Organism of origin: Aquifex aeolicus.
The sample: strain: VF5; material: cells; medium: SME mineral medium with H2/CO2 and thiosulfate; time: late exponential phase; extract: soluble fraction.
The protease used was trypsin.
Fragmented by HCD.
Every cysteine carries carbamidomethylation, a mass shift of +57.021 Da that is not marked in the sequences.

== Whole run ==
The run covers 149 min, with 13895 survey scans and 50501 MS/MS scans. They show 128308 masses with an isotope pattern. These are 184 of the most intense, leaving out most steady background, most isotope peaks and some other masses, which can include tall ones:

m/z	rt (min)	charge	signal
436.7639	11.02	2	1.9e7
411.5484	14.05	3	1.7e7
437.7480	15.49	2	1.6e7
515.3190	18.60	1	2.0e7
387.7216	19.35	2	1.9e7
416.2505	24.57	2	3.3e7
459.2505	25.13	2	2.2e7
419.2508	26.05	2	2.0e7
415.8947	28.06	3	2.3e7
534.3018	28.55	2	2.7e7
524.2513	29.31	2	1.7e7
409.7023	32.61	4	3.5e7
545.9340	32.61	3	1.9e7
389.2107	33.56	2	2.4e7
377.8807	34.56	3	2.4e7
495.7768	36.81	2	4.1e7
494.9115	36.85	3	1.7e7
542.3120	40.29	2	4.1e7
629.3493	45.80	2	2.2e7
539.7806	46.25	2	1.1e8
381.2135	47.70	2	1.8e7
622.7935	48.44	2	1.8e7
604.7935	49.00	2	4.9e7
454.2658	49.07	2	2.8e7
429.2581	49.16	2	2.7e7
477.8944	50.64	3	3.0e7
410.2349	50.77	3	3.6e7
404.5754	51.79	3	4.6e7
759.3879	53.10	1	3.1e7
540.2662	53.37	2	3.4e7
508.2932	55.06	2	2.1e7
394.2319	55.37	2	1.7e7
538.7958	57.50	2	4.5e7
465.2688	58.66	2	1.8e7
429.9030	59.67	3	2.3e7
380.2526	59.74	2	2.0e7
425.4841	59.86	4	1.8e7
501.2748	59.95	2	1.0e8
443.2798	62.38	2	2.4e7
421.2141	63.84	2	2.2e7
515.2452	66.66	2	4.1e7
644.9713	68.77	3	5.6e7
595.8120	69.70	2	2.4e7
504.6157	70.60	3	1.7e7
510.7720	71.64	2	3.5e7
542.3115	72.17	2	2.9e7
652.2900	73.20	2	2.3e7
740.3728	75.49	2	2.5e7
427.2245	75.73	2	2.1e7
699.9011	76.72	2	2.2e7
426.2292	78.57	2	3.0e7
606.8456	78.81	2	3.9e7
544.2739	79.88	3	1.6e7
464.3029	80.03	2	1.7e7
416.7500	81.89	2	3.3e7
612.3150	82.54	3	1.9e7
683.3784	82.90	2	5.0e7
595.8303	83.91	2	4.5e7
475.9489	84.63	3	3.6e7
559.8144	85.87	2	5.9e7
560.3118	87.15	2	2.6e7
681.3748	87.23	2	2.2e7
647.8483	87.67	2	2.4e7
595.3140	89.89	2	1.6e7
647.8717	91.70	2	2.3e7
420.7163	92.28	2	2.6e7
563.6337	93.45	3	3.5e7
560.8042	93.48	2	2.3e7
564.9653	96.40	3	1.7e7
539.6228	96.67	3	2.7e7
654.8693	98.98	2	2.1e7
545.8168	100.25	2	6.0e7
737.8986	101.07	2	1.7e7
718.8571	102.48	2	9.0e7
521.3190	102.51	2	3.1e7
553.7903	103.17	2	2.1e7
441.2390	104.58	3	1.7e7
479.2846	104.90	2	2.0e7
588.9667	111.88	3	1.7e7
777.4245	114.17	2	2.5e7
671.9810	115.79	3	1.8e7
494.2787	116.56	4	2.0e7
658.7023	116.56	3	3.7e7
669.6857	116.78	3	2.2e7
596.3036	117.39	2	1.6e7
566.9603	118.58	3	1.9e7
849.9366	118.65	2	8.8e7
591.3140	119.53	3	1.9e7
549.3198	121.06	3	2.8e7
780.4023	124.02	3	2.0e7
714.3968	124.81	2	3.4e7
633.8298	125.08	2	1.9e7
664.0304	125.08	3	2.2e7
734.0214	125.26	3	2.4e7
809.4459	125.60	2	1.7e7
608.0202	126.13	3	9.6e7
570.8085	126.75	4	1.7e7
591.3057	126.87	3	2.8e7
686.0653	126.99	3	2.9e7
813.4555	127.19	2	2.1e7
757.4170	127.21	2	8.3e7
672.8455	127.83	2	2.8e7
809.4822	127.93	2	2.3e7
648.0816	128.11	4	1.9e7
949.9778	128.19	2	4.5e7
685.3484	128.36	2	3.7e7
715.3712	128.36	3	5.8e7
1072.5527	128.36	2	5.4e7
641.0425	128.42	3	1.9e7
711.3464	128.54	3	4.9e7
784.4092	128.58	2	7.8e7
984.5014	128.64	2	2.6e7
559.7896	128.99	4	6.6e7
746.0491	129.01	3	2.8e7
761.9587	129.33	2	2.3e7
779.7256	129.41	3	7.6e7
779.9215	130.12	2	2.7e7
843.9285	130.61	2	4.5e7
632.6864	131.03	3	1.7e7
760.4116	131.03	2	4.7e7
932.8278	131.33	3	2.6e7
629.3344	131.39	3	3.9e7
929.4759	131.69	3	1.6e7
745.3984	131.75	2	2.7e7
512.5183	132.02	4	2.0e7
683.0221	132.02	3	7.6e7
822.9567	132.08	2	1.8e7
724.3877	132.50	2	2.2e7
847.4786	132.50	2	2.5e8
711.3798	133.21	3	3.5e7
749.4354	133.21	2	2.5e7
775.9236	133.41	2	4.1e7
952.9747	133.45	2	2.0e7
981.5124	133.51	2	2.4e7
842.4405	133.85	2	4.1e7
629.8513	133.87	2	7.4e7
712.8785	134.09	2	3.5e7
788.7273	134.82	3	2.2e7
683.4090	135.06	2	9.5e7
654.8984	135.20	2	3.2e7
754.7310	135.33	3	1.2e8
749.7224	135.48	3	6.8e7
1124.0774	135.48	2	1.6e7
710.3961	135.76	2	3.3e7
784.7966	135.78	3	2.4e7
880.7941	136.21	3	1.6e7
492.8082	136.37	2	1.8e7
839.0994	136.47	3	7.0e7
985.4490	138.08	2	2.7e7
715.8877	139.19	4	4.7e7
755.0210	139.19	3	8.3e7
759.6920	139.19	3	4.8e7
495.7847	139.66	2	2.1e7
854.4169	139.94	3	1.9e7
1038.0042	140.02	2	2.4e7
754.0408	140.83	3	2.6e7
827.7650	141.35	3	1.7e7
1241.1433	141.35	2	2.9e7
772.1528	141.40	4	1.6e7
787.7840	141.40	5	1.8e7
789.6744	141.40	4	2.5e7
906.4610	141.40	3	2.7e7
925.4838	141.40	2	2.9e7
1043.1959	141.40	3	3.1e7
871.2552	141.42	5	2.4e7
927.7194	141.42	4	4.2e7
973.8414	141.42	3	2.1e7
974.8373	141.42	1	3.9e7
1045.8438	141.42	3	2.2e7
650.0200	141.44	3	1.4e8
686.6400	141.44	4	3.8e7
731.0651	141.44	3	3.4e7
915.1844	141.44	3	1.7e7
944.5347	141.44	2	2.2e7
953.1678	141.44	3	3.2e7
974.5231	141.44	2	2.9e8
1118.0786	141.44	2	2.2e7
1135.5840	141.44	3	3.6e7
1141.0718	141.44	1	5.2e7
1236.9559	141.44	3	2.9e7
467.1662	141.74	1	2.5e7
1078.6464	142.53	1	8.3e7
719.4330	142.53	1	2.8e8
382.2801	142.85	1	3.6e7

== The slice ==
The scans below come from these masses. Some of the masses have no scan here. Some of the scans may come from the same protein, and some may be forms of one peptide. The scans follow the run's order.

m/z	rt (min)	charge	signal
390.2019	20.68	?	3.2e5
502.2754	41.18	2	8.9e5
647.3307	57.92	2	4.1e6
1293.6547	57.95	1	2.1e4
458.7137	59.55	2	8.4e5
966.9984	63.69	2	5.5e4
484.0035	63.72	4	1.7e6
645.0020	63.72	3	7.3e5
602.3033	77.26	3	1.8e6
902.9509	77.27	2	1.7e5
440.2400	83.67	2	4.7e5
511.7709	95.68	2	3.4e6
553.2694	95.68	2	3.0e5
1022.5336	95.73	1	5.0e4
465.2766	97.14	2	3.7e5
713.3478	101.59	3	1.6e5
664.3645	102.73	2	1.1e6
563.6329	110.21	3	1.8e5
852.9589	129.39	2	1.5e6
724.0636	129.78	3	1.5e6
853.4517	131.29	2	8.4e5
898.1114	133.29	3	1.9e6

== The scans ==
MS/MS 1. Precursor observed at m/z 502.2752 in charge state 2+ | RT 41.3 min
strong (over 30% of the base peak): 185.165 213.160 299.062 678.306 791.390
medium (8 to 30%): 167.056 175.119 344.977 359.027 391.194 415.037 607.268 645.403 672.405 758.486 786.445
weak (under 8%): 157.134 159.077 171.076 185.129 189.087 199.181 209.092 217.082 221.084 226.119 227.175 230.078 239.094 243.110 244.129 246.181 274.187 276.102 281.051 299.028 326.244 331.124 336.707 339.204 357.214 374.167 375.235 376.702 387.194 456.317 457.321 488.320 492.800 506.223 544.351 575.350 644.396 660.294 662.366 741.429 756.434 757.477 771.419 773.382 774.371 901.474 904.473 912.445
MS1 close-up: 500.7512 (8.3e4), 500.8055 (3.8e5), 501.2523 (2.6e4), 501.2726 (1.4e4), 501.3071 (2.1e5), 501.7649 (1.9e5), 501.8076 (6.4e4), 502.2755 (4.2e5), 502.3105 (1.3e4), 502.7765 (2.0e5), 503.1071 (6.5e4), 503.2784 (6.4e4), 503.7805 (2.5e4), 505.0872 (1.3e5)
Identified fragments:
y(1): 175.119
y(3): 391.194
y(4): 506.223
y(5): 607.268
y(6): 678.306
y(7): 791.390
y(8): 904.473
b(2): 213.160
b(3): 326.244
y(3)-NH3: 374.167
y(6)-H2O: 660.294
y(7)-H2O: 773.382
y(7)-NH3: 774.371
y(7)-H2O^2: 387.194
a(2): 185.165
LA-CO internal: 157.134
LA internal: 185.129
IL-CO internal: 199.181
IL internal: 227.175
Suggested sequence: VILATDSER, confident
Source protein: 3-deoxy-manno-octulosonate cytidylyltransferase (kdsB, O66914)
Likely also present: TDNPSLTVR (2+, m/z 501.76): b(2) 217.082, y(2) 274.187, b(3) 331.124, y(3) 375.235, y(4) 488.320, y(5) 575.350, y(6) 672.405, y(7) 786.445, y(8) 901.474

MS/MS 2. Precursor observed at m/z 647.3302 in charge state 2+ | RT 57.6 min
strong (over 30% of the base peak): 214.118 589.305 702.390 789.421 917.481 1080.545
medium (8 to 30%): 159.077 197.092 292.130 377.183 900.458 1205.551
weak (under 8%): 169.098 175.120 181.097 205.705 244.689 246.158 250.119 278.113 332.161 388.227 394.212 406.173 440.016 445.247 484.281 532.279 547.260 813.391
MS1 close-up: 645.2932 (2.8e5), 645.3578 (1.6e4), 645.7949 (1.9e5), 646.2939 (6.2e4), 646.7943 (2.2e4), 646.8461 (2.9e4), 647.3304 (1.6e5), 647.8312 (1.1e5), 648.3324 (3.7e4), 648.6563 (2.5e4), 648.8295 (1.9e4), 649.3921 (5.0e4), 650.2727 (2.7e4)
Identified fragments:
y(1): 175.120
y(4): 388.227
y(5): 445.247
y(6): 532.279
y(7): 589.305
y(8): 702.390
y(9): 789.421
y(10): 917.481
y(11): 1080.545
b(2): 214.118
b(3): 377.183
y(10)-NH3: 900.458
b(2)-NH3: 197.092
NY-CO internal: 250.119
NY internal: 278.113
YQ internal: 292.130
NYQ internal: 406.173
Suggested sequence: VNYQSIGSGGGVR, confident
Source protein: Phosphate-binding protein (pstS, O67815)

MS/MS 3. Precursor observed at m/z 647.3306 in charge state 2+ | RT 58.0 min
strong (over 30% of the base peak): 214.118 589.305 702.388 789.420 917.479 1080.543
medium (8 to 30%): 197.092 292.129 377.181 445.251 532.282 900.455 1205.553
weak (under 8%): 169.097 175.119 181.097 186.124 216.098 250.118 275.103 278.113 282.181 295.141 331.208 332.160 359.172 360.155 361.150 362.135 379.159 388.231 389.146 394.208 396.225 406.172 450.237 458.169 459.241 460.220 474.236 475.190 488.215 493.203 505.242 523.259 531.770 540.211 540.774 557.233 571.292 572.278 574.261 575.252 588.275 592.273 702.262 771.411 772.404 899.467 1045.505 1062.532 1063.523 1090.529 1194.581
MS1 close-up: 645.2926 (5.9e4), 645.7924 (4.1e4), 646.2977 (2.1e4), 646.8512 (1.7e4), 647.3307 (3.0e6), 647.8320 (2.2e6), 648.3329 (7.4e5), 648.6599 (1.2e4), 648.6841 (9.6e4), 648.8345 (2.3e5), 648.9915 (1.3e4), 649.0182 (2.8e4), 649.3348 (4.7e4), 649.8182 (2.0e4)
Same precursor as scan 2 and at about the same time. Shared peaks include scan 2's y(4), y(5), y(6), y(7), y(8), y(9), y(10) and y(11).
Identified fragments:
y(1): 175.119
y(3): 331.208
y(4): 388.231
y(5): 445.251
y(6): 532.282
y(7): 589.305
y(8): 702.388
y(9): 789.420
y(10): 917.479
y(10)^2: 459.241
y(11): 1080.543
y(11)^2: 540.774
y(12): 1194.581
b(2): 214.118
b(3): 377.181
b(4): 505.242
b(5): 592.273
y(7)-H2O: 571.292
y(7)-NH3: 572.278
y(9)-H2O: 771.411
y(10)-H2O: 899.467
y(10)-NH3: 900.455
y(10)-H2O^2: 450.237
y(11)-H2O: 1062.532
y(11)-NH3: 1063.523
y(11)-H2O^2: 531.770
b(2)-NH3: 197.092
b(3)-H2O: 359.172
b(3)-NH3: 360.155
b(4)-NH3: 488.215
b(5)-H2O: 574.261
a(2): 186.124
QS internal: 216.098
NY-CO internal: 250.118
NY internal: 278.113
YQ internal: 292.129
YQS-H2O internal: 361.150
YQS internal: 379.159
NYQ internal: 406.172
NYQS internal: 493.203
Suggested sequence: VNYQSIGSGGGVR, confident
Source protein: Phosphate-binding protein (pstS, O67815)

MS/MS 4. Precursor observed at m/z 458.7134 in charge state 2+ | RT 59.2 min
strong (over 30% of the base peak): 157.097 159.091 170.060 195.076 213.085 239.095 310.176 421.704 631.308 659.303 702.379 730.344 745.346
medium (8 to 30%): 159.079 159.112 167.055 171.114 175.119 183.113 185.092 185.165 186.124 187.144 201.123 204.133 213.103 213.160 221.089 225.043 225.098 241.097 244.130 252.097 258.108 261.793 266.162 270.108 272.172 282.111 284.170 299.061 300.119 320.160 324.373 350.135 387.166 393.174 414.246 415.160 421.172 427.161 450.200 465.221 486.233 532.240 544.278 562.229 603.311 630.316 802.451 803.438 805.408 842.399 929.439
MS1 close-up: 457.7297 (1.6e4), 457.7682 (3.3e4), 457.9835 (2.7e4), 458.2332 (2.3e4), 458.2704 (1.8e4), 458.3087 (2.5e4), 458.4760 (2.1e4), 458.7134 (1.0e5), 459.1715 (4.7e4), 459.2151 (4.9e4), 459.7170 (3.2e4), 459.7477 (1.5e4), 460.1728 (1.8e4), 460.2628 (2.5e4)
Identified fragments:
y(2): 310.176
y(4): 544.278
y(5): 659.303
y(6): 730.344
precursor-NH3^2: 450.200
imm W: 159.091
Suggested sequence: WADAYYK, confident
Source protein: Phosphate-binding protein (pstS, O67815)

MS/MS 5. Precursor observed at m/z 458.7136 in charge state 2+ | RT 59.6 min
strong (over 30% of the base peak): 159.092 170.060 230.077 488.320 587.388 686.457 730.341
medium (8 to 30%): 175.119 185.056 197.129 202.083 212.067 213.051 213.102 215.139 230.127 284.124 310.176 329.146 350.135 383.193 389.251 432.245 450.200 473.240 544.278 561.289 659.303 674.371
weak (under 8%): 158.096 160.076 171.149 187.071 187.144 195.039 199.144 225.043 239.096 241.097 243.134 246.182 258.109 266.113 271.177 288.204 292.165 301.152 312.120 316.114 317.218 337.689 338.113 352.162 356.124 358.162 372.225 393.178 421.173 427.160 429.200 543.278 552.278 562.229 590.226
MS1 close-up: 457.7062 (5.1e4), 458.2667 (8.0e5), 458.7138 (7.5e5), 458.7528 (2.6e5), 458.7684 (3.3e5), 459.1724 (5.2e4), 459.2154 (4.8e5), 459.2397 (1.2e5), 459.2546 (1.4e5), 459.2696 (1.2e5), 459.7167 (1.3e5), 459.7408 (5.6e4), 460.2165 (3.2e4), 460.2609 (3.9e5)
The same precursor as scan 4 and at about the same time. Recurring here: scan 4's y(2), y(4), y(5) and y(6).
Identified fragments:
y(2): 310.176
y(3): 473.240
y(4): 544.278
y(5): 659.303
y(6): 730.341
y(2)-H2O: 292.165
a(2): 230.127
precursor-NH3^2: 450.200
imm W: 159.092
Suggested sequence: WADAYYK, confident
Source protein: Phosphate-binding protein (pstS, O67815)
Likely also present: DNVVVTIR (2+, m/z 458.27): y(1) 175.119, b(2) 230.077, y(2) 288.204, b(3) 329.146, y(3) 389.251, y(4) 488.320, y(5) 587.388, y(6) 686.457

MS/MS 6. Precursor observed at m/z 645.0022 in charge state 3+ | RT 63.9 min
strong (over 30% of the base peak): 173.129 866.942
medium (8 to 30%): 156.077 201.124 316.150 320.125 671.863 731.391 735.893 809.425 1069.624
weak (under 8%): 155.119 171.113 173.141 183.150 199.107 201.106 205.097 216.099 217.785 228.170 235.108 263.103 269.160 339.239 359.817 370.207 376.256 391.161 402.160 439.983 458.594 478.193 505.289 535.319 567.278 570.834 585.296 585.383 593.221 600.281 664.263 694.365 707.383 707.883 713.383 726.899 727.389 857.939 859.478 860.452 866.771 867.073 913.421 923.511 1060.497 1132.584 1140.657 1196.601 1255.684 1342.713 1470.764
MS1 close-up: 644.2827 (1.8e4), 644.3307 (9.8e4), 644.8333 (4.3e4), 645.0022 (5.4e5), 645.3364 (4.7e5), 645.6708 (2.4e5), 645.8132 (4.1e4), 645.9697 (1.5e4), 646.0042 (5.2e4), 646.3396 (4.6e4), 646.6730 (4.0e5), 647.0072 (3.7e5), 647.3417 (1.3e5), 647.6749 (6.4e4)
Identified fragments:
y(3): 376.256
y(4): 505.289
y(6): 731.391
y(7): 859.478
y(9): 1069.624
y(9)^2: 535.319
y(10): 1140.657
y(10)^2: 570.834
y(11): 1255.684
y(12): 1342.713
y(12)^2: 671.863
y(13)^2: 707.383
y(14): 1470.764
y(14)^2: 735.893
y(15)^2: 809.425
y(16)^2: 866.942
b(2): 201.124
b(3): 316.150
y(6)-H2O: 713.383
y(14)-NH3^2: 727.389
y(16)-H2O^2: 857.939
a(2): 173.129
FG internal: 205.097
GAS internal: 216.099
DF-CO internal: 235.108
DF internal: 263.103
DFG internal: 320.125
PLK internal: 339.239
DFGA internal: 391.161
y(13)^2 isotope: 707.883
Suggested sequence: TVDFGASDAPLKPEETKK, confident
Source protein: Phosphate-binding protein (pstS, O67815)

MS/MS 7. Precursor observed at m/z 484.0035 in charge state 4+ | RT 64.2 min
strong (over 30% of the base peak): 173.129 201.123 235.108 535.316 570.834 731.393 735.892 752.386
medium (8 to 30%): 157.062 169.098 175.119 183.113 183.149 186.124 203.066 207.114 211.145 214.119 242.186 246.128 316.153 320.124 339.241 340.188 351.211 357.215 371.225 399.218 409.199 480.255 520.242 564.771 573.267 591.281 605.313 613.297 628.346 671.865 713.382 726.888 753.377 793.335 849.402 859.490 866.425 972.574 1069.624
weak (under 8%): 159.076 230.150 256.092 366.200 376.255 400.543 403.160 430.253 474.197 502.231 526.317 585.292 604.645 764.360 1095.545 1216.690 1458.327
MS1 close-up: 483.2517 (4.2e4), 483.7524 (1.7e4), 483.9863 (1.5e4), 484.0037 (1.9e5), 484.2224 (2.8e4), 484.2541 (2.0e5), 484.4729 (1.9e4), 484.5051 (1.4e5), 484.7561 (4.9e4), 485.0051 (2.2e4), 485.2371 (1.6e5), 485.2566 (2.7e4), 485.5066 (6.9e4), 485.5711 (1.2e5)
Same neutral mass as scan 6, at another charge and at about the same time. Shared peaks include that scan's y(3), y(6), y(7), y(9), y(9)^2, y(10)^2, y(12)^2 and y(14)^2.
Identified fragments:
y(3): 376.255
y(6): 731.393
y(6)^2: 366.200
y(7): 859.490
y(7)^2: 430.253
y(8): 972.574
y(9): 1069.624
y(9)^2: 535.316
y(9)^3: 357.215
y(10)^2: 570.834
y(11)^2: 628.346
y(12)^2: 671.865
y(14)^2: 735.892
b(2): 201.123
b(3): 316.153
b(5): 520.242
b(6): 591.281
b(8): 793.335
y(6)-H2O: 713.382
y(9)-H2O^2: 526.317
y(14)-H2O^2: 726.888
b(2)-H2O: 183.113
b(5)-H2O: 502.231
b(6)-H2O: 573.267
a(2): 173.129
AS internal: 159.076
AP internal: 169.098
PL-CO internal: 183.149
SD internal: 203.066
PL internal: 211.145
TK internal: 230.150
LK internal: 242.186
DFG internal: 320.124
PLK internal: 339.241
Suggested sequence: TVDFGASDAPLKPEETKK, confident
Source protein: Phosphate-binding protein (pstS, O67815)

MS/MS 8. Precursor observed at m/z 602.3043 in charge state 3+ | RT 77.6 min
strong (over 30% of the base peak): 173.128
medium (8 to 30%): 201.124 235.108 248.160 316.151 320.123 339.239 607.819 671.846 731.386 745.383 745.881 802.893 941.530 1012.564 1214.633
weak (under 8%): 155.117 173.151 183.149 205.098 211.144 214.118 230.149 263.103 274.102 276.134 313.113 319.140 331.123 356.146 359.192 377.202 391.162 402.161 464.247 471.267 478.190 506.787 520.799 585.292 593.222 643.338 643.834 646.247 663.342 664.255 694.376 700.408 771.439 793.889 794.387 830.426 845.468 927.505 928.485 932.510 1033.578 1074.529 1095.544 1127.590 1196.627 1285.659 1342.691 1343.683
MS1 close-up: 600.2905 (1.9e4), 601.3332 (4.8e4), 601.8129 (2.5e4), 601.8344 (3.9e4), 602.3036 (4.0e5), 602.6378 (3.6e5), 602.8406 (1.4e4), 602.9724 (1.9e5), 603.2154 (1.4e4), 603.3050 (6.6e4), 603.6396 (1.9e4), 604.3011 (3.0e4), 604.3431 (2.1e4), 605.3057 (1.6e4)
Compared with scan 6, the neutral mass is about 128.09 Da lighter. Shared peaks include scan 6's b(2) and b(3). Shifted by that mass, divided by the ion's charge: that scan's y(3) to 248.160 (y(2) here), y(4) to 377.202 (y(3) here), y(7) to 731.386 (y(6) here), y(9) to 941.530 (y(8) here), y(9)^2 to 471.267 (y(8)^2 here).
Identified fragments:
y(2): 248.160
y(3): 377.202
y(6): 731.386
y(8): 941.530
y(8)^2: 471.267
y(9): 1012.564
y(9)^2: 506.787
y(10): 1127.590
y(11): 1214.633
y(11)^2: 607.819
y(12): 1285.659
y(12)^2: 643.338
y(13): 1342.691
y(13)^2: 671.846
y(14)^2: 745.383
y(15)^2: 802.893
b(2): 201.124
b(3): 316.151
b(11): 1074.529
y(2)-H2O: 230.149
y(3)-H2O: 359.192
y(5)-H2O: 585.292
y(11)-H2O: 1196.627
y(13)-NH3^2: 663.342
y(15)-H2O^2: 793.889
y(15)-NH3^2: 794.387
a(2): 173.128
PL-CO internal: 183.149
FG internal: 205.098
PL internal: 211.144
DF-CO internal: 235.108
DF internal: 263.103
ASD internal: 274.102
FGA internal: 276.134
DFG internal: 320.123
GASD internal: 331.123
PLK internal: 339.239
PEE internal: 356.146
DFGA internal: 391.162
PLKPEE internal: 694.376
y(12)^2 isotope: 643.834
y(14)^2 isotope: 745.881
y(13) isotope: 1343.683
Suggested sequence: TVDFGASDAPLKPEETK, confident
Source protein: Phosphate-binding protein (pstS, O67815)

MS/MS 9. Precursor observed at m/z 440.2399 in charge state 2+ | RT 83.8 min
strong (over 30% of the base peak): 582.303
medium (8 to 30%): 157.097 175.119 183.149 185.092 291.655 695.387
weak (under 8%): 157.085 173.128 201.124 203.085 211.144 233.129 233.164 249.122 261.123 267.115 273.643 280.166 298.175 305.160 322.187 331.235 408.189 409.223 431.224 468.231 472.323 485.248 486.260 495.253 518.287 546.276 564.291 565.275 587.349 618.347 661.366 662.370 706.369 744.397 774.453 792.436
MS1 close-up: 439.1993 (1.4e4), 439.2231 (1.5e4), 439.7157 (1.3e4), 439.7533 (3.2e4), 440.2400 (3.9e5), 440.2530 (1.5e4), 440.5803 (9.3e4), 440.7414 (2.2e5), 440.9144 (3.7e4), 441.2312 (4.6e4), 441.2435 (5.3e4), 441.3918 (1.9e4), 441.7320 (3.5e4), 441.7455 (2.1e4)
Identified fragments:
y(1): 175.119
y(2): 322.187
y(3): 485.248
y(4): 582.303
y(4)^2: 291.655
y(5): 695.387
y(6): 792.436
b(2): 185.092
b(3): 298.175
y(2)-NH3: 305.160
y(4)-H2O: 564.291
y(4)-NH3: 565.275
b(3)-H2O: 280.166
a(2): 157.097
PI-CO internal: 183.149
PI internal: 211.144
PY-CO internal: 233.129
PY internal: 261.123
PYF internal: 408.189
Suggested sequence: SPIPYFR, confident
Source protein: 3-deoxy-manno-octulosonate cytidylyltransferase (kdsB, O66914)
Likely also present: HSLAHIMAQALK (3+, m/z 440.58): y(3) 331.235, b(5) 546.276, y(6) 661.366, y(7) 774.453

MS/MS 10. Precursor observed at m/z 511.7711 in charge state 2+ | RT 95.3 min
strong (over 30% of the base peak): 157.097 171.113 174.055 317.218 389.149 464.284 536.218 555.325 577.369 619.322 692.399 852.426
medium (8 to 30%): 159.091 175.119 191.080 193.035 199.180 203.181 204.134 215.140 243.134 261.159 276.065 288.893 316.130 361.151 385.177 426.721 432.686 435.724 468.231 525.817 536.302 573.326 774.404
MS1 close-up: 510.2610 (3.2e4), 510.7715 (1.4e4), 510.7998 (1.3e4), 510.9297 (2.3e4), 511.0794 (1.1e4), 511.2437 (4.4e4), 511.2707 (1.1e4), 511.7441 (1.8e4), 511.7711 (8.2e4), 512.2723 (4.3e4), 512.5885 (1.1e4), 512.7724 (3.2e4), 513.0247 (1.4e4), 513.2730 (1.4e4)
Identified fragments:
y(2): 204.134
y(3): 317.218
y(4): 464.284
y(5): 577.369
y(6): 692.399
y(7): 852.426
y(7)^2: 426.721
b(2): 171.113
CDI internal: 389.149
CDIF internal: 536.218
Suggested sequence: AVCDIFLGK, confident
Source protein: Phosphate-binding protein (pstS, O67815)

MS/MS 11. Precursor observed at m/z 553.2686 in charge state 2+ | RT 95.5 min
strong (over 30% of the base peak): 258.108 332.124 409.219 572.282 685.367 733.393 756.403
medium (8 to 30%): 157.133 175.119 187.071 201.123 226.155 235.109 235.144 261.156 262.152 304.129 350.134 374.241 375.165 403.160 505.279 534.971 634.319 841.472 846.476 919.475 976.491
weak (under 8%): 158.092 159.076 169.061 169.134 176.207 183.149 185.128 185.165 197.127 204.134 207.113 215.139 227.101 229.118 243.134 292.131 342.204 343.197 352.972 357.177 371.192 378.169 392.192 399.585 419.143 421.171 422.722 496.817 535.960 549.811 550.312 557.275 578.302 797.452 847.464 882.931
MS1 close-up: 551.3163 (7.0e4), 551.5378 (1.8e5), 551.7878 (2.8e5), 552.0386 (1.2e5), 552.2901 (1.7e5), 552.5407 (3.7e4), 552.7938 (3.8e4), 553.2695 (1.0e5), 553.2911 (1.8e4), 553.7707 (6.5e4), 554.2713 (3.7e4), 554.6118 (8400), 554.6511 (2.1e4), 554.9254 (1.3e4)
Identified fragments:
y(1): 175.119
y(2): 262.152
y(3): 409.219
y(4): 572.282
y(5): 685.367
y(6): 756.403
y(7): 919.475
y(8): 976.491
b(2): 187.071
b(3): 350.134
b(4): 421.171
y(1)-NH3: 158.092
y(3)-NH3: 392.192
b(2)-H2O: 169.061
b(3)-H2O: 332.124
b(4)-H2O: 403.160
a(2): 159.076
AL-CO internal: 157.133
AL internal: 185.128
YA-CO internal: 207.113
YA internal: 235.109
GYA internal: 292.131
Suggested sequence: EGYALYFSR, confident
Source protein: 3-deoxy-manno-octulosonate cytidylyltransferase (kdsB, O66914)

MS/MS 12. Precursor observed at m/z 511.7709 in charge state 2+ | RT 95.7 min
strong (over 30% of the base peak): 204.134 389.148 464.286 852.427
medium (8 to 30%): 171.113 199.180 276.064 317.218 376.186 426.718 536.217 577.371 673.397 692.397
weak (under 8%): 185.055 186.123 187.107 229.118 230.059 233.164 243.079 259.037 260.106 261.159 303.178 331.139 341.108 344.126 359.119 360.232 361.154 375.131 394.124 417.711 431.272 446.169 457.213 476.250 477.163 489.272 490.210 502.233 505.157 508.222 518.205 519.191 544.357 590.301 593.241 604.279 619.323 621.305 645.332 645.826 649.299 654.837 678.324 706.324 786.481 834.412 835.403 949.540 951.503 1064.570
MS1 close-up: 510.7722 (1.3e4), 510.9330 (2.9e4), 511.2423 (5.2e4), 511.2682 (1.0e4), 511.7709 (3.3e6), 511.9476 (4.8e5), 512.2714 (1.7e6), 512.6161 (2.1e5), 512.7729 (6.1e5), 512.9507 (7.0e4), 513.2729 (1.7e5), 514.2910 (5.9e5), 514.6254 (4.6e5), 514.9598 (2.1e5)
The same precursor as scan 10 and at about the same time. Shared peaks include scan 10's b(2), y(2), y(3), y(4), y(5), y(6), y(7) and y(7)^2.
Identified fragments:
y(2): 204.134
y(3): 317.218
y(4): 464.286
y(5): 577.371
y(6): 692.397
y(7): 852.427
y(7)^2: 426.718
y(8): 951.503
y(8)^2: 476.250
b(2): 171.113
b(3): 331.139
b(4): 446.169
b(6): 706.324
y(2)-H2O: 186.123
y(2)-NH3: 187.107
y(7)-H2O: 834.412
y(7)-NH3: 835.403
y(7)-H2O^2: 417.711
a(6): 678.324
DI internal: 229.118
IF-CO internal: 233.164
VC internal: 260.106
IF internal: 261.159
CD internal: 276.064
VCD internal: 375.131
DIF internal: 376.186
CDI internal: 389.148
DIFL internal: 489.272
CDIF internal: 536.217
Suggested sequence: AVCDIFLGK, confident
Source protein: Phosphate-binding protein (pstS, O67815)

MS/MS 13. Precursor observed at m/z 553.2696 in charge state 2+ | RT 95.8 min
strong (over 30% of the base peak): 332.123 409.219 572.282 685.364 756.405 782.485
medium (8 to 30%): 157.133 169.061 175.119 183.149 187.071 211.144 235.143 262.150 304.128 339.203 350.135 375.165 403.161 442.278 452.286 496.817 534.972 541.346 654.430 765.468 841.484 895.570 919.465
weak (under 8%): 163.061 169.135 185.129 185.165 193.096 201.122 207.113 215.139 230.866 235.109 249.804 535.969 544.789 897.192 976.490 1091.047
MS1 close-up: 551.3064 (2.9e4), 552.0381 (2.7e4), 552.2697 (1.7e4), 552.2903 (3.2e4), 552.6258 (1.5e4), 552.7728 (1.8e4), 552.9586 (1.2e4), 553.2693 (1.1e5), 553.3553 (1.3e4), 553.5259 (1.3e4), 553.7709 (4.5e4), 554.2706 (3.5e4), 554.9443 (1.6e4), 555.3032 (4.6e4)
The same precursor as scan 11 and at about the same time. Shared peaks include that scan's y(1), y(2), y(3), y(4), y(5), y(6), y(7) and y(8).
Identified fragments:
y(1): 175.119
y(2): 262.150
y(3): 409.219
y(4): 572.282
y(5): 685.364
y(6): 756.405
y(7): 919.465
y(8): 976.490
b(2): 187.071
b(3): 350.135
b(2)-H2O: 169.061
b(3)-H2O: 332.123
b(4)-H2O: 403.161
AL-CO internal: 157.133
AL internal: 185.129
YA-CO internal: 207.113
YA internal: 235.109
Suggested sequence: EGYALYFSR, confident
Source protein: 3-deoxy-manno-octulosonate cytidylyltransferase (kdsB, O66914)

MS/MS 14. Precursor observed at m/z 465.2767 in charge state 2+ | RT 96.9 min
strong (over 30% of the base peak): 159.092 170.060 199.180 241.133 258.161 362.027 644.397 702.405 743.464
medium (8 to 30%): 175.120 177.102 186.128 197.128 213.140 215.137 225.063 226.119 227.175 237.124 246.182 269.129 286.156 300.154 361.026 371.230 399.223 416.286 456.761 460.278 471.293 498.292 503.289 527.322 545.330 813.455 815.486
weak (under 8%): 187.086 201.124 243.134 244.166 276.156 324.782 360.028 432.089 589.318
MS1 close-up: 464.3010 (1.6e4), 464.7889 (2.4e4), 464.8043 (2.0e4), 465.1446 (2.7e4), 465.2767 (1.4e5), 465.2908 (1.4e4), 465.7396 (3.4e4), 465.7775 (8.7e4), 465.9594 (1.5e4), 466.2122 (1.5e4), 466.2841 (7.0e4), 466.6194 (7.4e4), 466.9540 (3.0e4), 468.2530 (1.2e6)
Identified fragments:
y(2): 246.182
y(4): 416.286
y(5): 545.330
y(6): 644.397
y(7): 743.464
b(2): 286.156
y(5)-H2O: 527.322
a(2): 258.161
precursor-NH3^2: 456.761
EGL internal: 300.154
VEGL internal: 399.223
imm W: 159.092
Suggested sequence: WVVEGLVK, confident
Source protein: 3-deoxy-manno-octulosonate cytidylyltransferase (kdsB, O66914)

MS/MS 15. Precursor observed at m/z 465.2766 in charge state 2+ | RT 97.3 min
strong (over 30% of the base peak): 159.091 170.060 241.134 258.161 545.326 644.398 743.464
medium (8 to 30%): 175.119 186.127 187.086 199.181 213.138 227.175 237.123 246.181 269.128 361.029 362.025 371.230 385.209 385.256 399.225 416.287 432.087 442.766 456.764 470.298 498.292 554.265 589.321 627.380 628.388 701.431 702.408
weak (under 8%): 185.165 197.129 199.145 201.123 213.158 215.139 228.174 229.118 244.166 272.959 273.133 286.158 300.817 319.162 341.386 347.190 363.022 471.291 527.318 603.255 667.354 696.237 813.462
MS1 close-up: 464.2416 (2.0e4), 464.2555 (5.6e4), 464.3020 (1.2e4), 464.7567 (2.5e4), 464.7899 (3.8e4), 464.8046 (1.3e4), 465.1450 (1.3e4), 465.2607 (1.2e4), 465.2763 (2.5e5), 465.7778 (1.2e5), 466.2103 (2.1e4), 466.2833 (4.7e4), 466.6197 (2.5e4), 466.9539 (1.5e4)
The same precursor as scan 14 and at about the same time. Shared peaks include that scan's b(2), y(2), y(4), y(5), y(6) and y(7).
Identified fragments:
y(2): 246.181
y(4): 416.287
y(5): 545.326
y(6): 644.398
y(7): 743.464
b(2): 286.158
y(5)-H2O: 527.318
a(2): 258.161
precursor-NH3^2: 456.764
LV-CO internal: 185.165
VV internal: 199.145
VE-CO internal: 201.123
LV internal: 213.158
VE internal: 229.118
VVEG internal: 385.209
VEGL internal: 399.225
imm W: 159.091
Suggested sequence: WVVEGLVK, confident
Source protein: 3-deoxy-manno-octulosonate cytidylyltransferase (kdsB, O66914)

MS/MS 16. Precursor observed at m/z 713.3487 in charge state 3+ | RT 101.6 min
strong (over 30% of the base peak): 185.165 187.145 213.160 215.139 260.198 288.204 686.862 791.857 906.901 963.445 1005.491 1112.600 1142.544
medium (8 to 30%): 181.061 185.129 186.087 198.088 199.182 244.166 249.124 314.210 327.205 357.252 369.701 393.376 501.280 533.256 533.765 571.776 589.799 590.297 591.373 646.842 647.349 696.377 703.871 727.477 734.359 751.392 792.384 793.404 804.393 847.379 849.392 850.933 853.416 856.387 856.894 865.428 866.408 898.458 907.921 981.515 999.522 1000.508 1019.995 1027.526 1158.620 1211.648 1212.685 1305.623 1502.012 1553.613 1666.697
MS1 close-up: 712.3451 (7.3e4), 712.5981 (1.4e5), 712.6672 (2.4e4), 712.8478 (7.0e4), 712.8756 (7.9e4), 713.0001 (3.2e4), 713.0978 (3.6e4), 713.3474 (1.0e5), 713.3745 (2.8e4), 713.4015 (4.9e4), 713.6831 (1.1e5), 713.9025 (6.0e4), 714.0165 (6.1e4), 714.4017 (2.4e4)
Identified fragments:
y(2): 260.198
y(6): 734.359
y(7): 849.392
y(9): 1005.491
y(10): 1142.544
y(10)^2: 571.776
y(11): 1305.623
y(13)^2: 791.857
y(14)^2: 856.387
y(15)^2: 906.901
y(16)^2: 963.445
y(17)^2: 1019.995
b(2): 213.160
y(14)-H2O^2: 847.379
a(2): 185.165
Suggested sequence: VLITENYYHGVDTEEDLK, confident
Source protein: 3-deoxy-manno-octulosonate cytidylyltransferase (kdsB, O66914)

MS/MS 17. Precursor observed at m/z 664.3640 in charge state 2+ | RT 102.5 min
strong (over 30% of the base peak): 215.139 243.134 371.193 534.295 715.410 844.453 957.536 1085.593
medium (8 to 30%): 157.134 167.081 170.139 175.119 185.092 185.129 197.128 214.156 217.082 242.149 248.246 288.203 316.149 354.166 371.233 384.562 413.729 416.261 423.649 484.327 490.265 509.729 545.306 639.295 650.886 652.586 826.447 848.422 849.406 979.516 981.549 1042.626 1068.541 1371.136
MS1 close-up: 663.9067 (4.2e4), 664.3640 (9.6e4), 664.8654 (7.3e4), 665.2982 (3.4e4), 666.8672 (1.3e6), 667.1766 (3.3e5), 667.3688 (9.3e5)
Identified fragments:
y(1): 175.119
y(2): 288.203
y(3): 416.261
y(4): 545.306
y(6): 715.410
y(7): 844.453
y(8): 957.536
y(9): 1085.593
b(2): 243.134
b(3): 371.193
y(7)-H2O: 826.447
y(7)-H2O^2: 413.729
y(9)-H2O^2: 534.295
b(3)-NH3: 354.166
a(2): 215.139
QI-CO internal: 214.156
QI internal: 242.149
Suggested sequence: LEQIEGLEQLR, confident
Source protein: 3-deoxy-manno-octulosonate cytidylyltransferase (kdsB, O66914)

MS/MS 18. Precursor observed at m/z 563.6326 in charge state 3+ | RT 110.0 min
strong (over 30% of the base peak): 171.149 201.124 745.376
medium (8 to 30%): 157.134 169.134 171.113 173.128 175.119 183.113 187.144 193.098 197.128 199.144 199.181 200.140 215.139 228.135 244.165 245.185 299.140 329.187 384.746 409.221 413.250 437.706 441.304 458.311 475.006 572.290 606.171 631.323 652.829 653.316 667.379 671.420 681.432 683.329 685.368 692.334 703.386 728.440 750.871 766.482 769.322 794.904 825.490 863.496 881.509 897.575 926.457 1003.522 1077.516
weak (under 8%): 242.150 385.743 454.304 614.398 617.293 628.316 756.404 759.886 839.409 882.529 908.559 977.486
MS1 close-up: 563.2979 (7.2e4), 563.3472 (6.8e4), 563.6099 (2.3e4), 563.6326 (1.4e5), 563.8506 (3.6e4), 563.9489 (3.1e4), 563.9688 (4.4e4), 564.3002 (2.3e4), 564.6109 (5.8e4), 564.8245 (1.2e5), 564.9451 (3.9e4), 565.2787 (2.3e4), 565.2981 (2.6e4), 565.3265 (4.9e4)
Identified fragments:
y(1): 175.119
y(3): 409.221
y(5): 685.368
y(6): 756.404
y(10)^2: 631.323
y(12)^2: 745.376
y(13)^2: 794.904
b(2): 199.144
b(9): 1003.522
a(2): 171.149
Suggested sequence: VVLDREGYALYFSR at M+1, confident
Source protein: 3-deoxy-manno-octulosonate cytidylyltransferase (kdsB, O66914)

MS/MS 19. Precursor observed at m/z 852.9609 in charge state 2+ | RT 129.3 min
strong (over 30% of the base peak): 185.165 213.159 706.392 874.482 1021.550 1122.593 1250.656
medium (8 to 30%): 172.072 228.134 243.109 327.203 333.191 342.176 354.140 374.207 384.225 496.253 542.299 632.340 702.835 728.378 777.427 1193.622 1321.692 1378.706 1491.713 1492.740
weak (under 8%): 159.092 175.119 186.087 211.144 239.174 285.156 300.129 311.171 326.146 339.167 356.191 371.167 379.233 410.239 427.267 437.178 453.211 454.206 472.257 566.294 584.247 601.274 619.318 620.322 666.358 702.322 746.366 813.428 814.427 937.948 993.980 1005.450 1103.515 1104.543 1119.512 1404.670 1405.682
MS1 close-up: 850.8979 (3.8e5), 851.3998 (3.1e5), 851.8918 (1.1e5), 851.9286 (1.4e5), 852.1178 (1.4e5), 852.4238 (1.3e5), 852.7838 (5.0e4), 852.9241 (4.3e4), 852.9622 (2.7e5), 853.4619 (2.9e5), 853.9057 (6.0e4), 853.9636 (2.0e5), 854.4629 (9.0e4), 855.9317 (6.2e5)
Identified fragments:
y(2): 333.191
y(3): 496.253
y(5): 706.392
y(6): 777.427
y(7): 874.482
y(8): 1021.550
y(9): 1122.593
y(10): 1193.622
y(11): 1250.656
y(12): 1321.692
y(13): 1378.706
y(14): 1492.740
b(2): 213.159
b(3): 327.203
b(4): 384.225
b(7)-NH3: 566.294
b(8)-H2O: 666.358
b(9)-H2O: 813.428
a(2): 185.165
NG internal: 172.072
GAG internal: 186.087
PL internal: 211.144
IN internal: 228.134
NGA internal: 243.109
ING internal: 285.156
NGAG internal: 300.129
INGA internal: 356.191
PLY internal: 374.207
PAPL internal: 379.233
PAPLY internal: 542.299
PAPLYW internal: 728.378
imm W: 159.092
Suggested sequence: VINGAGATFPAPLYWK, confident
Source protein: Phosphate-binding protein (pstS, O67815)

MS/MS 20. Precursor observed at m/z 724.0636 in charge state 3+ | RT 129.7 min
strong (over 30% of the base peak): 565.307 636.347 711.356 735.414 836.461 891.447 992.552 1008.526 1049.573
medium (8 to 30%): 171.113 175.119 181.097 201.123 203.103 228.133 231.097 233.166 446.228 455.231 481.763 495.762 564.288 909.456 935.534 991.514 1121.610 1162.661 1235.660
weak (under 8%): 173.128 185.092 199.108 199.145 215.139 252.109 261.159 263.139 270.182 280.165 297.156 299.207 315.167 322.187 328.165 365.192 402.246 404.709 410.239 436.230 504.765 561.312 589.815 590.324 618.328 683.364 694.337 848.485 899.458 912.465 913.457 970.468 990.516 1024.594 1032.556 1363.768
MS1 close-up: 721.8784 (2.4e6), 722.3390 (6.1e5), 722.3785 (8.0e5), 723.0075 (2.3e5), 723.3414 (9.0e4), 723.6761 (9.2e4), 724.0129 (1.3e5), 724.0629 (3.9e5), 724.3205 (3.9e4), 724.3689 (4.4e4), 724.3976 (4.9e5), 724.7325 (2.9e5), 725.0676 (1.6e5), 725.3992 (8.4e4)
Identified fragments:
y(1): 175.119
y(3): 402.246
y(4): 565.307
y(5): 636.347
y(6): 735.414
y(7): 836.461
y(8): 935.534
y(9): 992.552
y(10): 1049.573
y(11): 1162.661
b(2): 252.109
b(3): 365.192
b(4): 436.230
b(5): 564.288
b(6): 711.356
b(7)^2: 404.709
b(8): 909.456
b(8)^2: 455.231
b(9): 1008.526
b(9)^2: 504.765
b(10): 1121.610
b(10)^2: 561.312
b(11)^2: 589.815
b(12): 1235.660
b(12)^2: 618.328
b(6)-NH3: 694.337
b(8)-H2O: 891.447
b(8)-H2O^2: 446.228
b(9)-H2O: 990.516
b(9)-H2O^2: 495.762
a(6): 683.364
IG internal: 171.113
TV-CO internal: 173.128
PT-H2O internal: 181.097
PT internal: 199.108
TV internal: 201.123
NL internal: 228.133
VIG internal: 270.182
GGVT internal: 315.167
b(9)-H2O isotope: 991.514
Suggested sequence: HNLAQFPTVIGGVTVAYNLR, confident
Source protein: Phosphate-binding protein (pstS, O67815)

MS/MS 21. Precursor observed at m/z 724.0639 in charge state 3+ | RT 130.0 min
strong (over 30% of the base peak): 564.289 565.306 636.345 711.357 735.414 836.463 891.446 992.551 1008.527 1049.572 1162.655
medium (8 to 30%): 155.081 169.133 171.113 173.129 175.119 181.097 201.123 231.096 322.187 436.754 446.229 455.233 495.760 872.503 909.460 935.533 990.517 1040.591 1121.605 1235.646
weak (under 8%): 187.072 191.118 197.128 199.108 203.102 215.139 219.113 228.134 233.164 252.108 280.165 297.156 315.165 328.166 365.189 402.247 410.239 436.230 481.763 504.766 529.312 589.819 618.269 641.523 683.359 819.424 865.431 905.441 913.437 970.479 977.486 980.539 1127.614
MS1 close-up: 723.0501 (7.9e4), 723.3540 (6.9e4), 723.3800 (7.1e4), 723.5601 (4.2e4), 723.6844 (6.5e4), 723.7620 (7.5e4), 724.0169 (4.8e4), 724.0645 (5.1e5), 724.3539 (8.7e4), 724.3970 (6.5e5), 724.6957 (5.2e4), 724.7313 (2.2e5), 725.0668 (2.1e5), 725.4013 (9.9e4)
Same precursor as scan 20 and at about the same time. The peaks in common include scan 20's y(4), y(5), y(6), y(7), y(8), y(9), y(10) and y(11).
Identified fragments:
y(1): 175.119
y(3): 402.247
y(4): 565.306
y(5): 636.345
y(6): 735.414
y(7): 836.463
y(8): 935.533
y(9): 992.551
y(10): 1049.572
y(11): 1162.655
b(2): 252.108
b(3): 365.189
b(4): 436.230
b(5): 564.289
b(6): 711.357
b(8): 909.460
b(8)^2: 455.233
b(9): 1008.527
b(9)^2: 504.766
b(10): 1121.605
b(11)^2: 589.819
b(12): 1235.646
b(8)-H2O: 891.446
b(8)-H2O^2: 446.229
b(9)-H2O: 990.517
b(9)-H2O^2: 495.760
a(6): 683.359
IG internal: 171.113
TV-CO internal: 173.129
PT-H2O internal: 181.097
PT internal: 199.108
TV internal: 201.123
NL internal: 228.134
GGVT internal: 315.165
Suggested sequence: HNLAQFPTVIGGVTVAYNLR, confident
Source protein: Phosphate-binding protein (pstS, O67815)

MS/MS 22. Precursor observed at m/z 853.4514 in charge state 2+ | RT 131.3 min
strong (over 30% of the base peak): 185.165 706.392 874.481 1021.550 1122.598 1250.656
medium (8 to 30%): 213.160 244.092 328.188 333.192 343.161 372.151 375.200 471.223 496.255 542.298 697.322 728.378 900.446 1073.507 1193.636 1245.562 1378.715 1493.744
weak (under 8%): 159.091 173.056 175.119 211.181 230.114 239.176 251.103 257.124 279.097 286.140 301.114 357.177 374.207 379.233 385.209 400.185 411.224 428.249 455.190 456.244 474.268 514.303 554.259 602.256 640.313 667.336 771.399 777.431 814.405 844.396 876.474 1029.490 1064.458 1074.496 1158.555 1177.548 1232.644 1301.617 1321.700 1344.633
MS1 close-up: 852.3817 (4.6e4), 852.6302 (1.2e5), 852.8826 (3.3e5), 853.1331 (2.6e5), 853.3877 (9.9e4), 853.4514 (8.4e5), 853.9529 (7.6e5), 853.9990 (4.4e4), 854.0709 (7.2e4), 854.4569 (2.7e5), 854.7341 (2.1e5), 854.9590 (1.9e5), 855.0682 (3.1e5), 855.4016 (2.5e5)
Against scan 19, the neutral mass is about 0.98 Da heavier. The peaks in common include that scan's y(6), y(7), y(8), y(9), y(10), y(11), y(12) and y(13). Shifted by that mass: that scan's b(3) to 328.188, b(4) to 385.209, y(14) to 1493.744.
Identified fragments:
y(2): 333.192
y(3): 496.255
y(5): 706.392
y(6): 777.431
y(7): 874.481
y(8): 1021.550
y(9): 1122.598
y(10): 1193.636
y(11): 1250.656
y(12): 1321.700
y(13): 1378.715
y(14): 1493.744
b(2): 213.160
b(3): 328.188
b(4): 385.209
b(5): 456.244
y(11)-H2O: 1232.644
b(8)-H2O: 667.336
b(9)-H2O: 814.405
a(2): 185.165
a(5): 428.249
N(deam)G internal: 173.056
GAT internal: 230.114
N(deam)GA internal: 244.092
GAGA internal: 257.124
IN(deam)G internal: 286.140
N(deam)GAG internal: 301.114
IN(deam)GA internal: 357.177
PLY internal: 374.207
PAPL internal: 379.233
PAPLY internal: 542.298
PAPLYW internal: 728.378
imm W: 159.091
Suggested sequence: VIN(deam)GAGATFPAPLYWK, confident
Source protein: Phosphate-binding protein (pstS, O67815)

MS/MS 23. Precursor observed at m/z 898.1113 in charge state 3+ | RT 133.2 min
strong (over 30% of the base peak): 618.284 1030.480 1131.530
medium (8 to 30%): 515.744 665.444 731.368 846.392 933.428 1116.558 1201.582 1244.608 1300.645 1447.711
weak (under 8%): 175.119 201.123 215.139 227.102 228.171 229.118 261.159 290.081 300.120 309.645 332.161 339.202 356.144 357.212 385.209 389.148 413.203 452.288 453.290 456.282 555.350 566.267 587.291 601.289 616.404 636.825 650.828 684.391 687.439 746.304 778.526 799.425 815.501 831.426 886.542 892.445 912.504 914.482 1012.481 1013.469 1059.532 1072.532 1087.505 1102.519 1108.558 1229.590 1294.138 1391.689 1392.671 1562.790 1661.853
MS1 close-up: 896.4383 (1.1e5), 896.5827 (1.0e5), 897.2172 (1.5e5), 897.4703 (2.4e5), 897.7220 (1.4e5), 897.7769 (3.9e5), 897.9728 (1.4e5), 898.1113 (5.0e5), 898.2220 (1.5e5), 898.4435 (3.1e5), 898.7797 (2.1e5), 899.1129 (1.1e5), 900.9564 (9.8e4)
Identified fragments:
y(1): 175.119
y(6): 618.284
y(6)^2: 309.645
y(7): 731.368
y(8): 846.392
y(9): 933.428
y(10): 1030.480
y(10)^2: 515.744
y(11): 1131.530
y(11)^2: 566.267
y(12): 1244.608
y(13): 1391.689
b(2): 228.171
b(3): 357.212
b(4): 456.282
b(5): 555.350
b(6): 684.391
b(7): 799.425
b(8): 912.504
b(9): 1072.532
b(10): 1201.582
b(10)^2: 601.289
b(11): 1300.645
b(11)^2: 650.828
b(12): 1447.711
b(14): 1661.853
b(14)^2: 831.426
y(10)-H2O: 1012.481
b(3)-H2O: 339.202
EV-CO internal: 201.123
LT internal: 215.139
EV internal: 229.118
FL internal: 261.159
CE internal: 290.081
PSD internal: 300.120
DLC internal: 389.148
PSDL internal: 413.203
Suggested sequence: VKEVVEDLCEVFLTPSDLPSGSDR at M+1, confident
Source protein: 3-deoxy-manno-octulosonate cytidylyltransferase (kdsB, O66914)

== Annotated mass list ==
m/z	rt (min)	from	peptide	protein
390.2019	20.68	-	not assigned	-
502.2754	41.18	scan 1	VILATDSER	kdsB
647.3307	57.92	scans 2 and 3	VNYQSIGSGGGVR	pstS
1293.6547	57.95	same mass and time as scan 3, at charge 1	VNYQSIGSGGGVR	pstS
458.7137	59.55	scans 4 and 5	WADAYYK	pstS
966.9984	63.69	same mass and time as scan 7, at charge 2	TVDFGASDAPLKPEETKK	pstS
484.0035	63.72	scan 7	TVDFGASDAPLKPEETKK	pstS
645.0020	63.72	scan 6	TVDFGASDAPLKPEETKK	pstS
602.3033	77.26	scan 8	TVDFGASDAPLKPEETK	pstS
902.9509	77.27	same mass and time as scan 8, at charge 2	TVDFGASDAPLKPEETK	pstS
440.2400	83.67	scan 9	SPIPYFR	kdsB
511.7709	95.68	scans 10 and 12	AVCDIFLGK	pstS
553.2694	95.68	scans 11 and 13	EGYALYFSR	kdsB
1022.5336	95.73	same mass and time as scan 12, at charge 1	AVCDIFLGK	pstS
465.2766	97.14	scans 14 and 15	WVVEGLVK	kdsB
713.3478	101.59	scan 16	VLITENYYHGVDTEEDLK	kdsB
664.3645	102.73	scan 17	LEQIEGLEQLR	kdsB
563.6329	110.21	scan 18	VVLDREGYALYFSR at M+1	kdsB
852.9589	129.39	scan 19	VINGAGATFPAPLYWK	pstS
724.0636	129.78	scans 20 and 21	HNLAQFPTVIGGVTVAYNLR	pstS
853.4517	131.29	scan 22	VIN(deam)GAGATFPAPLYWK	pstS
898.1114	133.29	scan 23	VKEVVEDLCEVFLTPSDLPSGSDR at M+1	kdsB

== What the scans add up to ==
- Scans 1, 9, 11, 13, 14, 15, 16, 17, 18 and 23: 8 peptides of 3-deoxy-manno-octulosonate cytidylyltransferase (kdsB, O66914). These scans cover residues 32-39, 44-76, 136-156, 188-198 and 208-225 of its 234 residues.
- Scans 2, 3, 4, 5, 6, 7, 8, 10, 12, 19, 20, 21 and 22: 7 peptides of Phosphate-binding protein (pstS, O67815). These scans cover residues 26-48, 54-66, 72-109 and 120-128 of its 337 residues.